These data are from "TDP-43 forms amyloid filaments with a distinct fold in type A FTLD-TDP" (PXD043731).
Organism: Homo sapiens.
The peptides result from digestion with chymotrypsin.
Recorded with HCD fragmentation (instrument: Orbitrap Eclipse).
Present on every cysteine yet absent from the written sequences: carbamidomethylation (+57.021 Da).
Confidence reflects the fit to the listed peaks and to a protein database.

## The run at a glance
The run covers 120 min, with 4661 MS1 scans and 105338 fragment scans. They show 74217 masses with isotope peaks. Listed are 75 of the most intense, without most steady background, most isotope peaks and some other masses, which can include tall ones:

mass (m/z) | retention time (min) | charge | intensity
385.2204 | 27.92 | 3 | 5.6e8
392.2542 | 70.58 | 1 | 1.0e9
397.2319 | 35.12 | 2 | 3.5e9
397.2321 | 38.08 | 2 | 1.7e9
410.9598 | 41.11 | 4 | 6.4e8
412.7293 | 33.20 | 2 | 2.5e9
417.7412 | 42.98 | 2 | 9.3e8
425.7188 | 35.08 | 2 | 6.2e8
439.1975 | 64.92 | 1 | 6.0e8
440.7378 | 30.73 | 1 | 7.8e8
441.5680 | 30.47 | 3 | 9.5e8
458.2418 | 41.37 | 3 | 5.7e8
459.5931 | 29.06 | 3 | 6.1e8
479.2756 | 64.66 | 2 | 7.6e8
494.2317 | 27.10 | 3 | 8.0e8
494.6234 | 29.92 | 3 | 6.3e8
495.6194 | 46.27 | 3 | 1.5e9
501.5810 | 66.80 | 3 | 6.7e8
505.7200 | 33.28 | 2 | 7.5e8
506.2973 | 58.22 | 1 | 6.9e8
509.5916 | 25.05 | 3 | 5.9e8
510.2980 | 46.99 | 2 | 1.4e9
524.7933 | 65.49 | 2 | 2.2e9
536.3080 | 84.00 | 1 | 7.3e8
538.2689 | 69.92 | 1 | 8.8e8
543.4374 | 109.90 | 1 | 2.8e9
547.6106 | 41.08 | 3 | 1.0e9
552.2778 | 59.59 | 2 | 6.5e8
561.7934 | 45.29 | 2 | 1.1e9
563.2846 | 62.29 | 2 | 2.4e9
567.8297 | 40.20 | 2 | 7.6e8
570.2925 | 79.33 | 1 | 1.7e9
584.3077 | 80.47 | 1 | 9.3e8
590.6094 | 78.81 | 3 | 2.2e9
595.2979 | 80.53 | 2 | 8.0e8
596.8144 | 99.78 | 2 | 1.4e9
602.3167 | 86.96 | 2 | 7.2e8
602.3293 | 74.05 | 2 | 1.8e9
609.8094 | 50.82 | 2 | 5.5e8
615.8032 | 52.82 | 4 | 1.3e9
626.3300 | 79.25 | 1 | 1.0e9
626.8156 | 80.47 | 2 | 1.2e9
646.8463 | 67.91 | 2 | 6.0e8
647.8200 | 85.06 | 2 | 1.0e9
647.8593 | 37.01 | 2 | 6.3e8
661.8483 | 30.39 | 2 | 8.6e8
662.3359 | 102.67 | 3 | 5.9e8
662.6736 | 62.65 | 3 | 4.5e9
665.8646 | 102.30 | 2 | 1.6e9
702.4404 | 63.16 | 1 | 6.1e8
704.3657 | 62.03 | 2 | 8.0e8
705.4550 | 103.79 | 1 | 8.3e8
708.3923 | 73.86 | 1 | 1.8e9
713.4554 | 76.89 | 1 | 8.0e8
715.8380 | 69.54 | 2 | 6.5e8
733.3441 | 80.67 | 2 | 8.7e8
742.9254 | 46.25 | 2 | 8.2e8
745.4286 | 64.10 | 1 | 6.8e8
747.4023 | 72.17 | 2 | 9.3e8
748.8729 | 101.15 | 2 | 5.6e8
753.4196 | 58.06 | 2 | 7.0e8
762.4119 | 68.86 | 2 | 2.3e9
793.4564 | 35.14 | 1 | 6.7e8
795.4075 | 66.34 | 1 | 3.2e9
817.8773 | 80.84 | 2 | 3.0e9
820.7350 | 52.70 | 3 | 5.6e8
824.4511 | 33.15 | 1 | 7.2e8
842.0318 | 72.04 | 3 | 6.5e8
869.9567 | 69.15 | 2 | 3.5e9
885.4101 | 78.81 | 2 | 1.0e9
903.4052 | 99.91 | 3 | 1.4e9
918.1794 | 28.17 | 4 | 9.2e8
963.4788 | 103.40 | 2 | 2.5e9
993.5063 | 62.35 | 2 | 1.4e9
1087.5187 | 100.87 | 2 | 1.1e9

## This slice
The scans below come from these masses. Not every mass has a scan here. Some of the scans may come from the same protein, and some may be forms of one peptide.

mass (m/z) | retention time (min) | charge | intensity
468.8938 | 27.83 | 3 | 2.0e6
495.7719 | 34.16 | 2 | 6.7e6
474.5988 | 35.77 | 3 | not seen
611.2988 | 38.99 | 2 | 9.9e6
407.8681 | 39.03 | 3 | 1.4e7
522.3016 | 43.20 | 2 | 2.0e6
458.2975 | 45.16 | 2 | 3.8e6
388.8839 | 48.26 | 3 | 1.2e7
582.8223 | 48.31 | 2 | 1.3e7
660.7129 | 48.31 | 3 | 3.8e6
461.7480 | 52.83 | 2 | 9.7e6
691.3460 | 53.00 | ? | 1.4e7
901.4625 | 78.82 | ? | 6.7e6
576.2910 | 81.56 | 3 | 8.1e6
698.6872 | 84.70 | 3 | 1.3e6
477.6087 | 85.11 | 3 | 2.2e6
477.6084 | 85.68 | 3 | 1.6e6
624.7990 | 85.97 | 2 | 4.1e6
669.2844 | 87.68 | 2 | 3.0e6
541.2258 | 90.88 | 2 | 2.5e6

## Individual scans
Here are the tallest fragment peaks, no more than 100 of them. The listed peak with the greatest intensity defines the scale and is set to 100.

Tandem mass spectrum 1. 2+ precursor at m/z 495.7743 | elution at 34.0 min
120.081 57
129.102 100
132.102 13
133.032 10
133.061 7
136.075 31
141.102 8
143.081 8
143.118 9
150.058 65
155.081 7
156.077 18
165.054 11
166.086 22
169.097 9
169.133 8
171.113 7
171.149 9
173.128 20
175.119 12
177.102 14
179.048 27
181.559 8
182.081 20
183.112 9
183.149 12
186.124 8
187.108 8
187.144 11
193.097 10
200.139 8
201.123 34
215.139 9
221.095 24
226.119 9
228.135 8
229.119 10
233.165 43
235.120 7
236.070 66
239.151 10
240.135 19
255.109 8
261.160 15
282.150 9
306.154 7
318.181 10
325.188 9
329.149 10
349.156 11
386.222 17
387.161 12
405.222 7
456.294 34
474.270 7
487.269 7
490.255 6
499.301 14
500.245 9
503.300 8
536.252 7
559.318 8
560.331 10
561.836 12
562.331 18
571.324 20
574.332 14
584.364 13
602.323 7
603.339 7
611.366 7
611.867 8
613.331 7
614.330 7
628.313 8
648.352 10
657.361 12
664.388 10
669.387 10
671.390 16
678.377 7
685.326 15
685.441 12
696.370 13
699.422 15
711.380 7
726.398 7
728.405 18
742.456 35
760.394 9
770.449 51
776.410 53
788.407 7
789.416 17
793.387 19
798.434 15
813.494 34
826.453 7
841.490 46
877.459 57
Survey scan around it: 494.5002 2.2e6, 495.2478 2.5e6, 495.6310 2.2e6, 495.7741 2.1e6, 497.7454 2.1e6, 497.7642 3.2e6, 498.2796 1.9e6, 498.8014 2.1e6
Hits:
#1 ITQRISAAM, probability 99%
Source protein: Cytoplasmic FMR1-interacting protein 2 (CYFIP2, Q96F07)
Identified fragments:
150.06  y1
187.14  a2
215.14  b2
221.10  y2
325.19  b3-H2O
487.27  prec-NH3(2+)
499.30  b4
648.35  y6
699.42  b6
742.46  a7
770.45  b7
776.41  y7
813.49  a8
841.49  b8
877.46  y8

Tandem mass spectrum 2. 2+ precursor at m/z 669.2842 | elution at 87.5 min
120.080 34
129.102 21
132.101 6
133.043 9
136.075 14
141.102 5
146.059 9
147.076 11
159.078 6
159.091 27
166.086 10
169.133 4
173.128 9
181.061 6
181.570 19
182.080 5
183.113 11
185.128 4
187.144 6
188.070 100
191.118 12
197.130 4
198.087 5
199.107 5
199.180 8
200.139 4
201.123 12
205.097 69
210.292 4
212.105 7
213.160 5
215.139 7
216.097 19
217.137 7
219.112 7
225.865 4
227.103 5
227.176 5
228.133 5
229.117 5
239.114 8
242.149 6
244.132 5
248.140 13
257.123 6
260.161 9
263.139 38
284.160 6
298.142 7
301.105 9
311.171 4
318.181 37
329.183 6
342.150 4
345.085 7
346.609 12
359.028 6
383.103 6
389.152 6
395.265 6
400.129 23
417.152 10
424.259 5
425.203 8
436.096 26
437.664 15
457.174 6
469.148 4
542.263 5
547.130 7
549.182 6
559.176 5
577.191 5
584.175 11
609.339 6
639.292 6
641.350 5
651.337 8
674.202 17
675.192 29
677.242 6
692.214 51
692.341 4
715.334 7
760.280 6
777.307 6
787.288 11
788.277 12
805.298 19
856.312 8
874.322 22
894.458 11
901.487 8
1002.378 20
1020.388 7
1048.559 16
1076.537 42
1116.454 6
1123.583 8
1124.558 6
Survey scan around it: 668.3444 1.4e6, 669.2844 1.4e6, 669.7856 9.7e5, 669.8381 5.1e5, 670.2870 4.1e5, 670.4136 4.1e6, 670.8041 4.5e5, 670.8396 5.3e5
Hits:
#1 QQCCDLSQLW, probability 99%
Source protein: Cytoplasmic FMR1-interacting protein 2 (CYFIP2, Q96F07) (or a close relative)
Identified fragments:
133.04  immonium C(cam)
159.09  immonium W
205.10  y1
239.11  b2-H2O
257.12  b2
311.17  internal LSQ-H2O
318.18  y2
329.18  internal LSQ
389.15  internal CDL
400.13  b3-NH3
417.15  b3
436.10  internal CCD
549.18  internal CCDL
559.18  b4-H2O
577.19  b4
674.20  b5-H2O
675.19  b5-NH3
692.21  b5
777.31  a6
787.29  b6-H2O
788.28  b6-NH3
805.30  b6
874.32  b7-H2O
1002.38  b8-H2O
1020.39  b8
1116.45  b9-NH3

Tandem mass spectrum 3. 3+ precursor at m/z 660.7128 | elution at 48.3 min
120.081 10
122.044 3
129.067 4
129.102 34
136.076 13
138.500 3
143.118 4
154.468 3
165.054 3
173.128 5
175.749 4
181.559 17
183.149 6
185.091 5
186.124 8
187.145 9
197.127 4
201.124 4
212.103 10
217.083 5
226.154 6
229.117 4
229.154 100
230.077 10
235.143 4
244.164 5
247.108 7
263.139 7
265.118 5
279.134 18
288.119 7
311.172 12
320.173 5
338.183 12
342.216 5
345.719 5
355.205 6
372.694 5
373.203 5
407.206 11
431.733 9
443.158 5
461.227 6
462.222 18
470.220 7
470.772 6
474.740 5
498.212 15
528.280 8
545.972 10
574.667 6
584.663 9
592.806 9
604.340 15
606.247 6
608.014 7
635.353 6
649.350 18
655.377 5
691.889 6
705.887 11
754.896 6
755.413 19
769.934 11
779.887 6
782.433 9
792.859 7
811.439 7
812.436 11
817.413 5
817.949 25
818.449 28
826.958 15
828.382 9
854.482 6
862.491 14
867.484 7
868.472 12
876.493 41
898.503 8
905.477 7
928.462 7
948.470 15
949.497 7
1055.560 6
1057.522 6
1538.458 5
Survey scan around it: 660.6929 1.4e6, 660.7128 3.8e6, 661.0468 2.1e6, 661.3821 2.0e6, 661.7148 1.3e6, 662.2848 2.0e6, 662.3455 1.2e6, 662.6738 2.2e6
Hits:
#1 KVQRQDGKDEIIKNVPL, probability 99%
Source protein: Cytoplasmic FMR1-interacting protein 2 (CYFIP2, Q96F07)
Identified fragments:
229.15  y2
311.17  internal NVP
342.22  internal KNV
470.77  b8(2+)
528.28  b9(2+)
592.81  b10(2+)
649.35  b11(2+)
705.89  b12(2+)
755.41  b6
769.93  b13(2+)
812.44  b7
817.95  b14-H2O(2+)
818.45  b14-NH3(2+)
826.96  b14(2+)
867.48  b15-H2O(2+)
868.47  y15-NH3(2+)
876.49  b15(2+)
1055.56  b9

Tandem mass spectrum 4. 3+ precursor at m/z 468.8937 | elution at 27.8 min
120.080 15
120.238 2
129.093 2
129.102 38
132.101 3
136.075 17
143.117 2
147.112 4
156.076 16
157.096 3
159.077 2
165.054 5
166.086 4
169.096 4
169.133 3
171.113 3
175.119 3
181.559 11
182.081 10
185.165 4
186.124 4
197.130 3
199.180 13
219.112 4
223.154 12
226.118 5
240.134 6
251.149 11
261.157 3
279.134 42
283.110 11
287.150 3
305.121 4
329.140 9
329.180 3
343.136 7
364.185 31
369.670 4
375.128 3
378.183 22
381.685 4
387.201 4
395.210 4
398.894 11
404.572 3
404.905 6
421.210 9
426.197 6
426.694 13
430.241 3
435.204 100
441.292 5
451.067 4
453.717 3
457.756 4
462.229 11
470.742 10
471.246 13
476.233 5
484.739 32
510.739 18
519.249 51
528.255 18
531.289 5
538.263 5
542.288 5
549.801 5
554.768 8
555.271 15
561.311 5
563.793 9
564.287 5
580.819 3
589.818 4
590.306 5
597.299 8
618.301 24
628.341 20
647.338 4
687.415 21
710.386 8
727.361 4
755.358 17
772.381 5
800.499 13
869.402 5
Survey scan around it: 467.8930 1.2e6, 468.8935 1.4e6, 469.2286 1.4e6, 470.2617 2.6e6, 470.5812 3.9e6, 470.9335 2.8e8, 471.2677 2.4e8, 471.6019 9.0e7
Hits:
#1 FREANHNVSAPY, probability 99%
Source protein: Cytoplasmic FMR1-interacting protein 2 (CYFIP2, Q96F07) (or a close relative)
Identified fragments:
120.08  immonium F
136.08  immonium Y
159.08  internal SA
169.10  internal AP
182.08  y1
279.13  y2
287.15  b2-NH3
369.67  b6-NH3(2+)
378.18  b6(2+)
426.20  b7-H2O(2+)
426.69  b7-NH3(2+)
435.20  b7(2+)
484.74  b8(2+)
519.25  b9-H2O(2+)
528.26  b9(2+)
554.77  b10-H2O(2+)
590.31  a5
618.30  b5
727.36  a6
755.36  b6
869.40  b7

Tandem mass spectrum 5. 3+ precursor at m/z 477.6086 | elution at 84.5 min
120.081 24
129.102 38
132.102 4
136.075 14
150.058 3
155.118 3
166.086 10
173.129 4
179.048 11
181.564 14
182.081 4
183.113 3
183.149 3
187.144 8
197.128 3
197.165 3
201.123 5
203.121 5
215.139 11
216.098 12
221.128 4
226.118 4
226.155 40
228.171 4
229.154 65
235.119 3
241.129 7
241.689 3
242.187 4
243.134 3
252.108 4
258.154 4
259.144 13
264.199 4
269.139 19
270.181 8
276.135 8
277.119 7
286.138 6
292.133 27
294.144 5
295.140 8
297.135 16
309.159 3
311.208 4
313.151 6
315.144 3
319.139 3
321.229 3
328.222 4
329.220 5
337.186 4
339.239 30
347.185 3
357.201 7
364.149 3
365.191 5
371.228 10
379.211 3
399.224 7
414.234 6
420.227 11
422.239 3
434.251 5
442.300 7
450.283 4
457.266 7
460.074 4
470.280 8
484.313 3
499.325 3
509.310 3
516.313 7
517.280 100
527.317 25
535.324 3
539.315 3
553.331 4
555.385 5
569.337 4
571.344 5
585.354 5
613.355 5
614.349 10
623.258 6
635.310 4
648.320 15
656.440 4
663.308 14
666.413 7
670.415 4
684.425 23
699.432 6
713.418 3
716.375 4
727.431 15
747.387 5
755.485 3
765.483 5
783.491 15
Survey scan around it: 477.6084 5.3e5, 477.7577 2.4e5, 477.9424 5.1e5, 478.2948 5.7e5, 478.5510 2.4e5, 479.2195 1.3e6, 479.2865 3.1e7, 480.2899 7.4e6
Hits:
#1 VKTLIEVMPKIC, probability 99%
Source protein: Cytoplasmic FMR1-interacting protein 2 (CYFIP2, Q96F07)
Identified fragments:
179.05  y1
228.17  b2
259.14  y4(2+)
292.13  y2
311.21  b3-H2O
328.22  internal TLI
329.22  b3
339.24  internal PKI
420.23  y3
442.30  b4
457.27  internal TLIE
470.28  internal MPKI
517.28  y4
555.39  b5
648.32  y5
666.41  b6-H2O
684.43  b6
747.39  y6
765.48  b7-H2O
783.49  b7

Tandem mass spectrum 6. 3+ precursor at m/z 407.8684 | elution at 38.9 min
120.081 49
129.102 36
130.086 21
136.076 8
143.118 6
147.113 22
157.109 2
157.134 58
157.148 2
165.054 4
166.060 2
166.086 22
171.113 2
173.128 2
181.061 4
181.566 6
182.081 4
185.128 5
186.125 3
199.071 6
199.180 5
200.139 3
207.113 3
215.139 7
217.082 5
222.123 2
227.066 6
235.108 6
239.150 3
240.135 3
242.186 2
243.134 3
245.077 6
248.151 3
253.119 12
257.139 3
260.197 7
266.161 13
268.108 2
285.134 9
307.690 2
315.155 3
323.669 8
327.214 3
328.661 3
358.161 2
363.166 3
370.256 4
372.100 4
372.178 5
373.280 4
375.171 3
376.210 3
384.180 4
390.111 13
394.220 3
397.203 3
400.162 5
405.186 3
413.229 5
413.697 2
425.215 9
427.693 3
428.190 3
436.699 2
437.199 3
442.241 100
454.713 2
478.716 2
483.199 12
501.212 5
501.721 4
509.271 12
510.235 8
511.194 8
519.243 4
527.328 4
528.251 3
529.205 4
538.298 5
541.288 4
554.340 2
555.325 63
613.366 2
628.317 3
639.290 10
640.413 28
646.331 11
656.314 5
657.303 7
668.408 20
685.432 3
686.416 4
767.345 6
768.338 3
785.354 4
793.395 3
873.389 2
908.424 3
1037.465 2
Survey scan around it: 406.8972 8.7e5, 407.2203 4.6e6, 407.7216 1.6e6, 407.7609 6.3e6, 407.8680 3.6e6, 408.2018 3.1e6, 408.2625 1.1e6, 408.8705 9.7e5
Hits:
#1 AIEDFHKQSF, probability 99%
Source protein: Cytoplasmic FMR1-interacting protein 2 (CYFIP2, Q96F07)
Identified fragments:
120.08  immonium F
157.13  a2
166.09  y1
185.13  b2
235.11  y2-H2O
253.12  y2
315.16  y5-NH3(2+)
323.67  y5(2+)
358.16  internal IED
363.17  y3-H2O
394.22  internal HKQ
397.20  y6(2+)
400.16  internal DFH
413.23  internal FHK
454.71  y7(2+)
509.27  y4
510.24  y8-H2O(2+)
519.24  y8(2+)
529.21  internal EDFH
541.29  internal FHKQ
628.32  y5-H2O
646.33  y5
793.40  y6
908.42  y7
1037.47  y8

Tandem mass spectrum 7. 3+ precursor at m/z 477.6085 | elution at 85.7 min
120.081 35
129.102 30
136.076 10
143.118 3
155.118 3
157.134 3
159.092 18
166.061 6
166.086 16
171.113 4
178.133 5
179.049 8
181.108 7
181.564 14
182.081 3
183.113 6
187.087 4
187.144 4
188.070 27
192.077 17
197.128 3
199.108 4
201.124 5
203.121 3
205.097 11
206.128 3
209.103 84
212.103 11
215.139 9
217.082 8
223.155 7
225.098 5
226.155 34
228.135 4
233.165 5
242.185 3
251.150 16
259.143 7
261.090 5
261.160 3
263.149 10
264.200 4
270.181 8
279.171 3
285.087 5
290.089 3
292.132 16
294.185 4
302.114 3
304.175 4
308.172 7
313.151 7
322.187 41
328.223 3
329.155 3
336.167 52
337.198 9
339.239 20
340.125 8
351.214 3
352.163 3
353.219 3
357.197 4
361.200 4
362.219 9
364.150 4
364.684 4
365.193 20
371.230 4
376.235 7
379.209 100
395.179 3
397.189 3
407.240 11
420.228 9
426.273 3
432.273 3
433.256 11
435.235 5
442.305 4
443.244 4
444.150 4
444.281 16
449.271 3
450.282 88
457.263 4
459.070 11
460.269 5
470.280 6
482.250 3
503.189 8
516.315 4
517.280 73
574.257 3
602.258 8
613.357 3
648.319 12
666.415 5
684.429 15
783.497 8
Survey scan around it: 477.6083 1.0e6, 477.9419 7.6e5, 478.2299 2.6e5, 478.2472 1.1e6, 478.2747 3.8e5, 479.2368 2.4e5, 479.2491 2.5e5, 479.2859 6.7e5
The same precursor as scan 5. Recurring here: scan 5's b6, b7, y1, y2, y3, y4, y4(2+) and y5.
Hits:
#1 VKTLIEVMPKIC, probability 90%
Source protein: Cytoplasmic FMR1-interacting protein 2 (CYFIP2, Q96F07)
Identified fragments:
179.05  y1
259.14  y4(2+)
292.13  y2
420.23  y3
442.31  b4
517.28  y4
648.32  y5
666.42  b6-H2O
684.43  b6
783.50  b7

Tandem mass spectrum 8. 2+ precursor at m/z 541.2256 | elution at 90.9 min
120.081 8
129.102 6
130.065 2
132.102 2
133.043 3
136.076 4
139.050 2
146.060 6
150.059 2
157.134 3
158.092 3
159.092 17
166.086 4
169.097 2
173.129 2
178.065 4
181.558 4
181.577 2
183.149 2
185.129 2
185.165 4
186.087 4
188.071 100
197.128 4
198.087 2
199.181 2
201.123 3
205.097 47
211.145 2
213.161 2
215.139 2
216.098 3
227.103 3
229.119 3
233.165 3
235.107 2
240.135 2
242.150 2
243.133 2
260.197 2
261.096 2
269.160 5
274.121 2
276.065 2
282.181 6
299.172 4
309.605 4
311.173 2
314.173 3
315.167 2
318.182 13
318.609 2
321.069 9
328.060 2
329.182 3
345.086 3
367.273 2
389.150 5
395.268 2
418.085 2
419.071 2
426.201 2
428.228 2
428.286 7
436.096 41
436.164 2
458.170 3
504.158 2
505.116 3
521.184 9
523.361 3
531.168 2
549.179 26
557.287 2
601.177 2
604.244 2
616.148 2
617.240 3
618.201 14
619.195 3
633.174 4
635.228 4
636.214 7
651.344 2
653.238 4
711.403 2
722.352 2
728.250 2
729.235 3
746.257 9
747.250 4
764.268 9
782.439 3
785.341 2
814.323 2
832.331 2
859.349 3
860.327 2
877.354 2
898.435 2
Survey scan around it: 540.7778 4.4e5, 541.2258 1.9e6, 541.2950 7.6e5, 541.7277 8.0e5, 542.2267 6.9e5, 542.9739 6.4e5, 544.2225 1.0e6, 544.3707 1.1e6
Compared with scan 2, the neutral mass is about 256.12 Da lighter. The peaks in common include that scan's y1 and y2. Moved by the same mass: scan 2's b4 to 321.07 (b2 here), b5 to 436.10 (b3 here), b6 to 549.18 (b4 here), b8 to 764.27 (b6 here).
Hits:
#1 CCDLSQLW, probability 99%
Source protein: Cytoplasmic FMR1-interacting protein 2 (CYFIP2, Q96F07) (or a close relative)
Identified fragments:
133.04  a1
159.09  immonium W
205.10  y1
311.17  internal LSQ-H2O
318.18  y2
321.07  b2
329.18  internal LSQ
389.15  internal CDL
418.09  b3-H2O
428.23  y3-H2O
436.10  b3
521.18  a4
531.17  b4-H2O
549.18  b4
618.20  b5-H2O
636.21  b5
746.26  b6-H2O
747.25  b6-NH3
764.27  b6
859.35  b7-H2O
860.33  b7-NH3
877.35  b7

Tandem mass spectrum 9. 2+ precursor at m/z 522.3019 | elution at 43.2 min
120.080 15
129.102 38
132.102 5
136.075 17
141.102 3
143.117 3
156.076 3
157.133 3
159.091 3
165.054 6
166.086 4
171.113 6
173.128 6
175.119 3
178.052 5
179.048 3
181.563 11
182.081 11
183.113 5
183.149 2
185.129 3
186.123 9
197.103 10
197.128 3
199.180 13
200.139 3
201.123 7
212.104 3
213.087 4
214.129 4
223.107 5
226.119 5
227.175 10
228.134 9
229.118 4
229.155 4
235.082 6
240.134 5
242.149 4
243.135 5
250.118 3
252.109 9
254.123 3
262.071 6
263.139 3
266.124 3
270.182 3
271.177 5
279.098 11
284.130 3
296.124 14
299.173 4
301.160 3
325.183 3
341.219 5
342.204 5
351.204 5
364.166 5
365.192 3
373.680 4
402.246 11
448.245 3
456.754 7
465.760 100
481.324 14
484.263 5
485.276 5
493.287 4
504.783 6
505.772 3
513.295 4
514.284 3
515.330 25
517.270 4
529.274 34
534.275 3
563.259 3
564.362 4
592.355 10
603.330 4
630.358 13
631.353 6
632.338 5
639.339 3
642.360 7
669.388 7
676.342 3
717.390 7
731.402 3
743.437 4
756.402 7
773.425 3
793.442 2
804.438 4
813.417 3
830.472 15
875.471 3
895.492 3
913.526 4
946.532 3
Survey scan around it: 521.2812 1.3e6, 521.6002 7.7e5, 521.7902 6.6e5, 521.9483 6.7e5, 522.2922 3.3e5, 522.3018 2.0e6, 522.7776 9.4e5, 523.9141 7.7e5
Hits:
#1 GRSIDLNRL, probability 99%
Source protein: Cytoplasmic FMR1-interacting protein 2 (CYFIP2, Q96F07) (or a close relative)
Identified fragments:
132.10  y1
197.10  b2-NH3
214.13  b2
271.18  y2-NH3
301.16  b3
342.20  internal IDL
402.25  y3
448.25  b8-NH3(2+)
456.75  b8(2+)
485.28  y8-NH3(2+)
513.30  prec-H2O(2+)
515.33  y4
529.27  b5
630.36  y5
642.36  b6
743.44  y6
756.40  b7
830.47  y7

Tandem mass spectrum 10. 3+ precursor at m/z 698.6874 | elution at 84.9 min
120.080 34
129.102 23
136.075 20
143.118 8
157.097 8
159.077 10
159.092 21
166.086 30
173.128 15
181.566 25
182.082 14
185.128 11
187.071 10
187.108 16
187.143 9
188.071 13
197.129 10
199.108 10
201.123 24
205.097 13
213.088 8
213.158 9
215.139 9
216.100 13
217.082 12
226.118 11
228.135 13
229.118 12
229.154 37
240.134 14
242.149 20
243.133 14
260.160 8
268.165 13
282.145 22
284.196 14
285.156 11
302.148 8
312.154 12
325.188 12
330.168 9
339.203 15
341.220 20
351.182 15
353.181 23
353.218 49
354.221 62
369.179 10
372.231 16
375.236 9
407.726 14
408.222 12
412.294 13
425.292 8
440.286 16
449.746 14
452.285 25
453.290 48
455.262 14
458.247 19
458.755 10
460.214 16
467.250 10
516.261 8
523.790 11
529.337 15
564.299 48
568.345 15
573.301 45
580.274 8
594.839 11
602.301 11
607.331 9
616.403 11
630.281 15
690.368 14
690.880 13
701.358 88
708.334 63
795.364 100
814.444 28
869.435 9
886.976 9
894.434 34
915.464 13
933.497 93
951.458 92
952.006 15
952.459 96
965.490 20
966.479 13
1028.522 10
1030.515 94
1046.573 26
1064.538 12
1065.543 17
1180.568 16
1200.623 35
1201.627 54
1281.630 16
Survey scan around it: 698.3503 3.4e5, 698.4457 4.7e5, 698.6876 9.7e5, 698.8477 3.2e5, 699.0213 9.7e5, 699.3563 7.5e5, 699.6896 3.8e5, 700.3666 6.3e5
Hits:
#1 RSDTLQITDLGVSGAREEF, probability 99%
Source protein: Microtubule-associated protein 2 (MAP2, P11137)
Identified fragments:
120.08  immonium F
166.09  y1
216.10  internal SGA
312.15  internal DTL-H2O
330.17  internal DTL
351.18  b6(2+)
407.73  b7(2+)
458.25  b8(2+)
460.21  b4
573.30  b5
580.27  y4
701.36  b6
708.33  y6
795.36  y7
814.44  b7
894.43  y8
951.46  y9
952.46  y9 iso1
1030.52  b9
1064.54  y10
1065.54  y10 iso1
1200.62  b11

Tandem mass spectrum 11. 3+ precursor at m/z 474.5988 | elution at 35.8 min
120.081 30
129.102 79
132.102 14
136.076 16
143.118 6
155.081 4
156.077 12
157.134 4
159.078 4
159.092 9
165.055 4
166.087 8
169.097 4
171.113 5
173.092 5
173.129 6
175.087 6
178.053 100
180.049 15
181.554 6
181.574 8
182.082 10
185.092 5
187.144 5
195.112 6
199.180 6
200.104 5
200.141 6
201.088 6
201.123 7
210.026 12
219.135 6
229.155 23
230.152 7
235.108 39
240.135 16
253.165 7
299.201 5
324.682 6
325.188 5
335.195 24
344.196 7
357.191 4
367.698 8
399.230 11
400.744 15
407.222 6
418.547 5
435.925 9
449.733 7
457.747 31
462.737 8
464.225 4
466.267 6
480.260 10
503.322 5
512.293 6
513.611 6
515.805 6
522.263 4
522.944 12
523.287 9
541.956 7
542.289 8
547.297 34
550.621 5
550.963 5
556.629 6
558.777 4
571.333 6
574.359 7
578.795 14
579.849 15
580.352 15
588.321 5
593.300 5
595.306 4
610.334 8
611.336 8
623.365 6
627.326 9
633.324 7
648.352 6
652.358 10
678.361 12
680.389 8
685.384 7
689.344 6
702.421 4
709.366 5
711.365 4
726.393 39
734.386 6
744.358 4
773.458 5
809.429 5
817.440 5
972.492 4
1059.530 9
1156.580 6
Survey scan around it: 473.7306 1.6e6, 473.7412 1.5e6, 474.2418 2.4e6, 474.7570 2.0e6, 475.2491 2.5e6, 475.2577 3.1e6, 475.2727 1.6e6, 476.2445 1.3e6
Hits:
#1 DFKEKAQAKVGSL at M+1, probability 90%
Source protein: Microtubule-associated protein 2 (MAP2, P11137)
Identified fragments:
120.08  immonium F
132.10  y1
201.12  y2-H2O
219.14  y2
235.11  a2
435.93  y12(3+)
503.32  y5
515.81  y10(2+)
571.33  y11-NH3(2+)
574.36  y6
579.85  y11(2+)
580.35  y11(2+) iso1
685.38  y7-NH3
702.42  y7
773.46  y8

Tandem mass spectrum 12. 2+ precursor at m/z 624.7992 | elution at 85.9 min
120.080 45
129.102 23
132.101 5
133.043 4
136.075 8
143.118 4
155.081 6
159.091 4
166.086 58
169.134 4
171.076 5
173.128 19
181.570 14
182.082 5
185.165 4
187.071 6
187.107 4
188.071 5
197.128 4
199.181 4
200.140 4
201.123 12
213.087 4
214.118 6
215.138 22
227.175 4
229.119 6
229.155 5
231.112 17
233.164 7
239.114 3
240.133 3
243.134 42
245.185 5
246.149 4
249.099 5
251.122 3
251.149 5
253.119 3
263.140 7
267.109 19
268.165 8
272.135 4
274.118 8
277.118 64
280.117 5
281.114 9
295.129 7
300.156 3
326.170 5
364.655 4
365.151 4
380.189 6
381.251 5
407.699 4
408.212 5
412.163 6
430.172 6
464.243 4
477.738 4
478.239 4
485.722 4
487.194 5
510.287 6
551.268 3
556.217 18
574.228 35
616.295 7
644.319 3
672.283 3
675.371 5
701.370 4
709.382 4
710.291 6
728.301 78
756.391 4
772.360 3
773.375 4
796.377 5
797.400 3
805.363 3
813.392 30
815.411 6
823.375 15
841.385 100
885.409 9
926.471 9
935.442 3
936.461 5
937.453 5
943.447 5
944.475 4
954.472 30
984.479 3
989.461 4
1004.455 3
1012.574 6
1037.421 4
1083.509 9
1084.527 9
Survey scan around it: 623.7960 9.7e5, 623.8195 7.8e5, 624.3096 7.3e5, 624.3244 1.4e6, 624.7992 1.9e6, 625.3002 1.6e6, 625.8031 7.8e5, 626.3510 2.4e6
Hits:
#1 HEYGSPGILEF, probability 99%
Source protein: Cytoplasmic FMR1-interacting protein 2 (CYFIP2, Q96F07) (or a close relative)
Identified fragments:
120.08  immonium F
136.08  immonium Y
155.08  internal PG
166.09  y1
199.18  internal IL-CO
215.14  internal LE-CO
227.18  internal IL
239.11  a2
243.13  internal LE
249.10  b2-H2O
267.11  b2
268.17  internal PGI
277.12  y2-H2O
295.13  y2
364.66  b7(2+)
381.25  internal PGIL
408.21  y3
412.16  b3-H2O
430.17  b3
477.74  b9(2+)
478.24  b9(2+) iso1
487.19  b4
556.22  b5-H2O
574.23  b5
675.37  y6
710.29  b7-H2O
728.30  b7
813.39  a8
823.38  b8-H2O
841.39  b8
926.47  a9
936.46  b9-H2O
954.47  b9
1083.51  b10

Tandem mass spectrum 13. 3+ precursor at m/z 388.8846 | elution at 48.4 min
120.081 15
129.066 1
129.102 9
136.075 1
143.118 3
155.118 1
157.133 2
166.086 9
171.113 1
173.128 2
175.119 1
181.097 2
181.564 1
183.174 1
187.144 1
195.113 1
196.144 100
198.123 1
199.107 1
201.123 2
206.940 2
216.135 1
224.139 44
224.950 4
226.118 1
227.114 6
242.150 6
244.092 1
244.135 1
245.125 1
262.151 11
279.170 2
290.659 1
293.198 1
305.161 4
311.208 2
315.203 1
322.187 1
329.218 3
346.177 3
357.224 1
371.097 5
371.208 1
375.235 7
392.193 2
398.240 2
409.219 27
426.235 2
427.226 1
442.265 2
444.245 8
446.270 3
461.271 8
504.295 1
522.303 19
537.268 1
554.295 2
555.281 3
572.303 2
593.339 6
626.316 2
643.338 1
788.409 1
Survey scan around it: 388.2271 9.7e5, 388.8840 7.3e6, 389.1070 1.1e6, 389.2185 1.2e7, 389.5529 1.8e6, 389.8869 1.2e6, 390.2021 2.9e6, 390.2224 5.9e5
Hits:
#1 KSLDQAISRF, probability 99%
Source protein: Cytoplasmic FMR1-interacting protein 2 (CYFIP2, Q96F07)
Identified fragments:
120.08  immonium F
166.09  y1
198.12  b2-H2O
199.11  b2-NH3
216.14  b2
305.16  y2-NH3
311.21  b3-H2O
322.19  y2
329.22  b3
357.22  internal ISR
392.19  y3-NH3
409.22  y3
426.24  b4-H2O
444.25  b4
504.30  y4-H2O
522.30  y4
554.30  b5-H2O
555.28  b5-NH3
572.30  b5
593.34  y5
626.32  b6-NH3
643.34  b6

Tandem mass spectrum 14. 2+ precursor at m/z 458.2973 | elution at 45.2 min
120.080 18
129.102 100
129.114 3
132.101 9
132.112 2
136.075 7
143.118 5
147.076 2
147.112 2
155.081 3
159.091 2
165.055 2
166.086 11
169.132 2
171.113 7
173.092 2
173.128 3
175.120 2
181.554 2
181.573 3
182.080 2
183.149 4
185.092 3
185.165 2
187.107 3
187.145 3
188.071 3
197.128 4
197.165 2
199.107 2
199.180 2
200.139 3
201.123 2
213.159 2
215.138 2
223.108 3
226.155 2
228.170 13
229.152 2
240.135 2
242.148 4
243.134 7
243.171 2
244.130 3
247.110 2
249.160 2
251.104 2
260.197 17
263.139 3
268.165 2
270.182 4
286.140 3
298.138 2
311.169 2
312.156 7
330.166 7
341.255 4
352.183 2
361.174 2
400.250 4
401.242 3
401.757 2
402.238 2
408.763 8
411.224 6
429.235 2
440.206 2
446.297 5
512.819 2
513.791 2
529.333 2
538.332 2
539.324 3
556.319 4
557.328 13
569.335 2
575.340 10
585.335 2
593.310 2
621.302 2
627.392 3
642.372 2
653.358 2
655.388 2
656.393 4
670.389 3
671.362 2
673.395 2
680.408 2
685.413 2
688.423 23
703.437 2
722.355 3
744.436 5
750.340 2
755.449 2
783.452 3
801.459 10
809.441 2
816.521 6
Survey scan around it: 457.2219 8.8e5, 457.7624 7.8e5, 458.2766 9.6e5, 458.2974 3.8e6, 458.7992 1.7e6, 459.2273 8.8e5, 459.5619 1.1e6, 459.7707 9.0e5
Hits:
#1 VKIESVKL, probability 99%
Source protein: Microtubule-associated protein 2 (MAP2, P11137)
Identified fragments:
132.10  y1
215.14  y4-NH3(2+)
228.17  b2
243.17  y2-NH3
260.20  y2
312.16  internal IES-H2O
330.17  internal IES
341.26  b3
400.25  y7-NH3(2+)
408.76  y7(2+)
429.24  internal IESV
446.30  y4
529.33  a5
539.32  b5-H2O
557.33  b5
575.34  y5
656.39  b6
688.42  y6
816.52  y7

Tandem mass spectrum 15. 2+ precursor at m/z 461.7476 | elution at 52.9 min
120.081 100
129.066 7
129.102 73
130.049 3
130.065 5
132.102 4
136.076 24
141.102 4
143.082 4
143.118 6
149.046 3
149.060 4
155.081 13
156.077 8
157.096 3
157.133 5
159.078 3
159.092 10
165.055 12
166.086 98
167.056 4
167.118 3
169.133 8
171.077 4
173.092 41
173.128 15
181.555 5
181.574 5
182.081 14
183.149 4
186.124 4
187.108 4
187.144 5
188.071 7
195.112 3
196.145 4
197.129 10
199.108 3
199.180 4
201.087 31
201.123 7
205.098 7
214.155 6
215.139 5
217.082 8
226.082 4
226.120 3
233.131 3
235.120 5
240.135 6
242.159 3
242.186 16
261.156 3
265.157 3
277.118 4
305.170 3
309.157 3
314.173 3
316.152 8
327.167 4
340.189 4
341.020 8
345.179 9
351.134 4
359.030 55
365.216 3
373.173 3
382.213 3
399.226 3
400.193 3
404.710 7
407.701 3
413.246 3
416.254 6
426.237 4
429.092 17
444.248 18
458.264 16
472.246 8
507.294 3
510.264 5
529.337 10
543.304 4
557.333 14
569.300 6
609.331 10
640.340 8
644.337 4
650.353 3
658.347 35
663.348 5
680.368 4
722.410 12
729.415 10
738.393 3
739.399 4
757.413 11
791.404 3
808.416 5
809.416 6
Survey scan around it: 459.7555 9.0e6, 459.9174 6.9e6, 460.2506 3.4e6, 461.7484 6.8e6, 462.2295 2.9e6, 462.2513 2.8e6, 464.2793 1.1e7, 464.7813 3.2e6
Hits:
#1 AELKTDVF, probability 99%
Source protein: Cytoplasmic FMR1-interacting protein 2 (CYFIP2, Q96F07)
Identified fragments:
120.08  immonium F
166.09  y1
173.09  a2
201.09  b2
265.16  y2
305.17  y5(2+)
314.17  b3
316.15  internal TDV
327.17  internal KTD-H2O
345.18  internal KTD
426.24  y7(2+)
444.25  internal KTDV
458.26  internal LKTD
543.30  b5
609.33  y5
640.34  b6-H2O
658.35  b6
722.41  y6
729.42  a7
739.40  b7-H2O
757.41  b7

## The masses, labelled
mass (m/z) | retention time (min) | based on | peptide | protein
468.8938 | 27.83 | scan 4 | FREANHNVSAPY | CYFIP2 (or a close relative)
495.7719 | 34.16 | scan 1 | ITQRISAAM | CYFIP2
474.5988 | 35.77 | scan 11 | DFKEKAQAKVGSL at M+1 | MAP2
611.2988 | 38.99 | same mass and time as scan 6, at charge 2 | AIEDFHKQSF | CYFIP2
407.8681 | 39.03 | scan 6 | AIEDFHKQSF | CYFIP2
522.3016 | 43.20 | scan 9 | GRSIDLNRL | CYFIP2 (or a close relative)
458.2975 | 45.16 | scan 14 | VKIESVKL | MAP2
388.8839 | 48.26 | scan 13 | KSLDQAISRF | CYFIP2
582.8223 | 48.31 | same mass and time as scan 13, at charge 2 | KSLDQAISRF | CYFIP2
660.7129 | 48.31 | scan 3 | KVQRQDGKDEIIKNVPL | CYFIP2
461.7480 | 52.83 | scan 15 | AELKTDVF | CYFIP2
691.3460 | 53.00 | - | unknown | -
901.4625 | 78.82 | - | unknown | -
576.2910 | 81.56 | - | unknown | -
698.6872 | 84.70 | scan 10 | RSDTLQITDLGVSGAREEF | MAP2
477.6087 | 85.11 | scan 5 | VKTLIEVMPKIC | CYFIP2
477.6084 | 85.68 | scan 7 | VKTLIEVMPKIC | CYFIP2
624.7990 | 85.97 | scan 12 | HEYGSPGILEF | CYFIP2 (or a close relative)
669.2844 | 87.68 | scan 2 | QQCCDLSQLW | CYFIP2 (or a close relative)
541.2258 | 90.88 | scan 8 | CCDLSQLW | CYFIP2 (or a close relative)

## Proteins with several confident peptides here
- Scans 1, 2, 3, 4, 5, 6, 7, 8, 9, 12, 13 and 15: 11 peptides of Cytoplasmic FMR1-interacting protein 2 (CYFIP2, Q96F07). These scans cover residues 615-624, 637-646, 783-800, 802-811, 849-860, 973-984, 989-999, 1011-1018 and 1209-1225 of its 1278 residues. 5 of the peptides could also come from a close relative.
- Scans 10, 11 and 14: 3 peptides of Microtubule-associated protein 2 (MAP2, P11137). These scans cover residues 1251-1269 and 1723-1743 of its 1827 residues.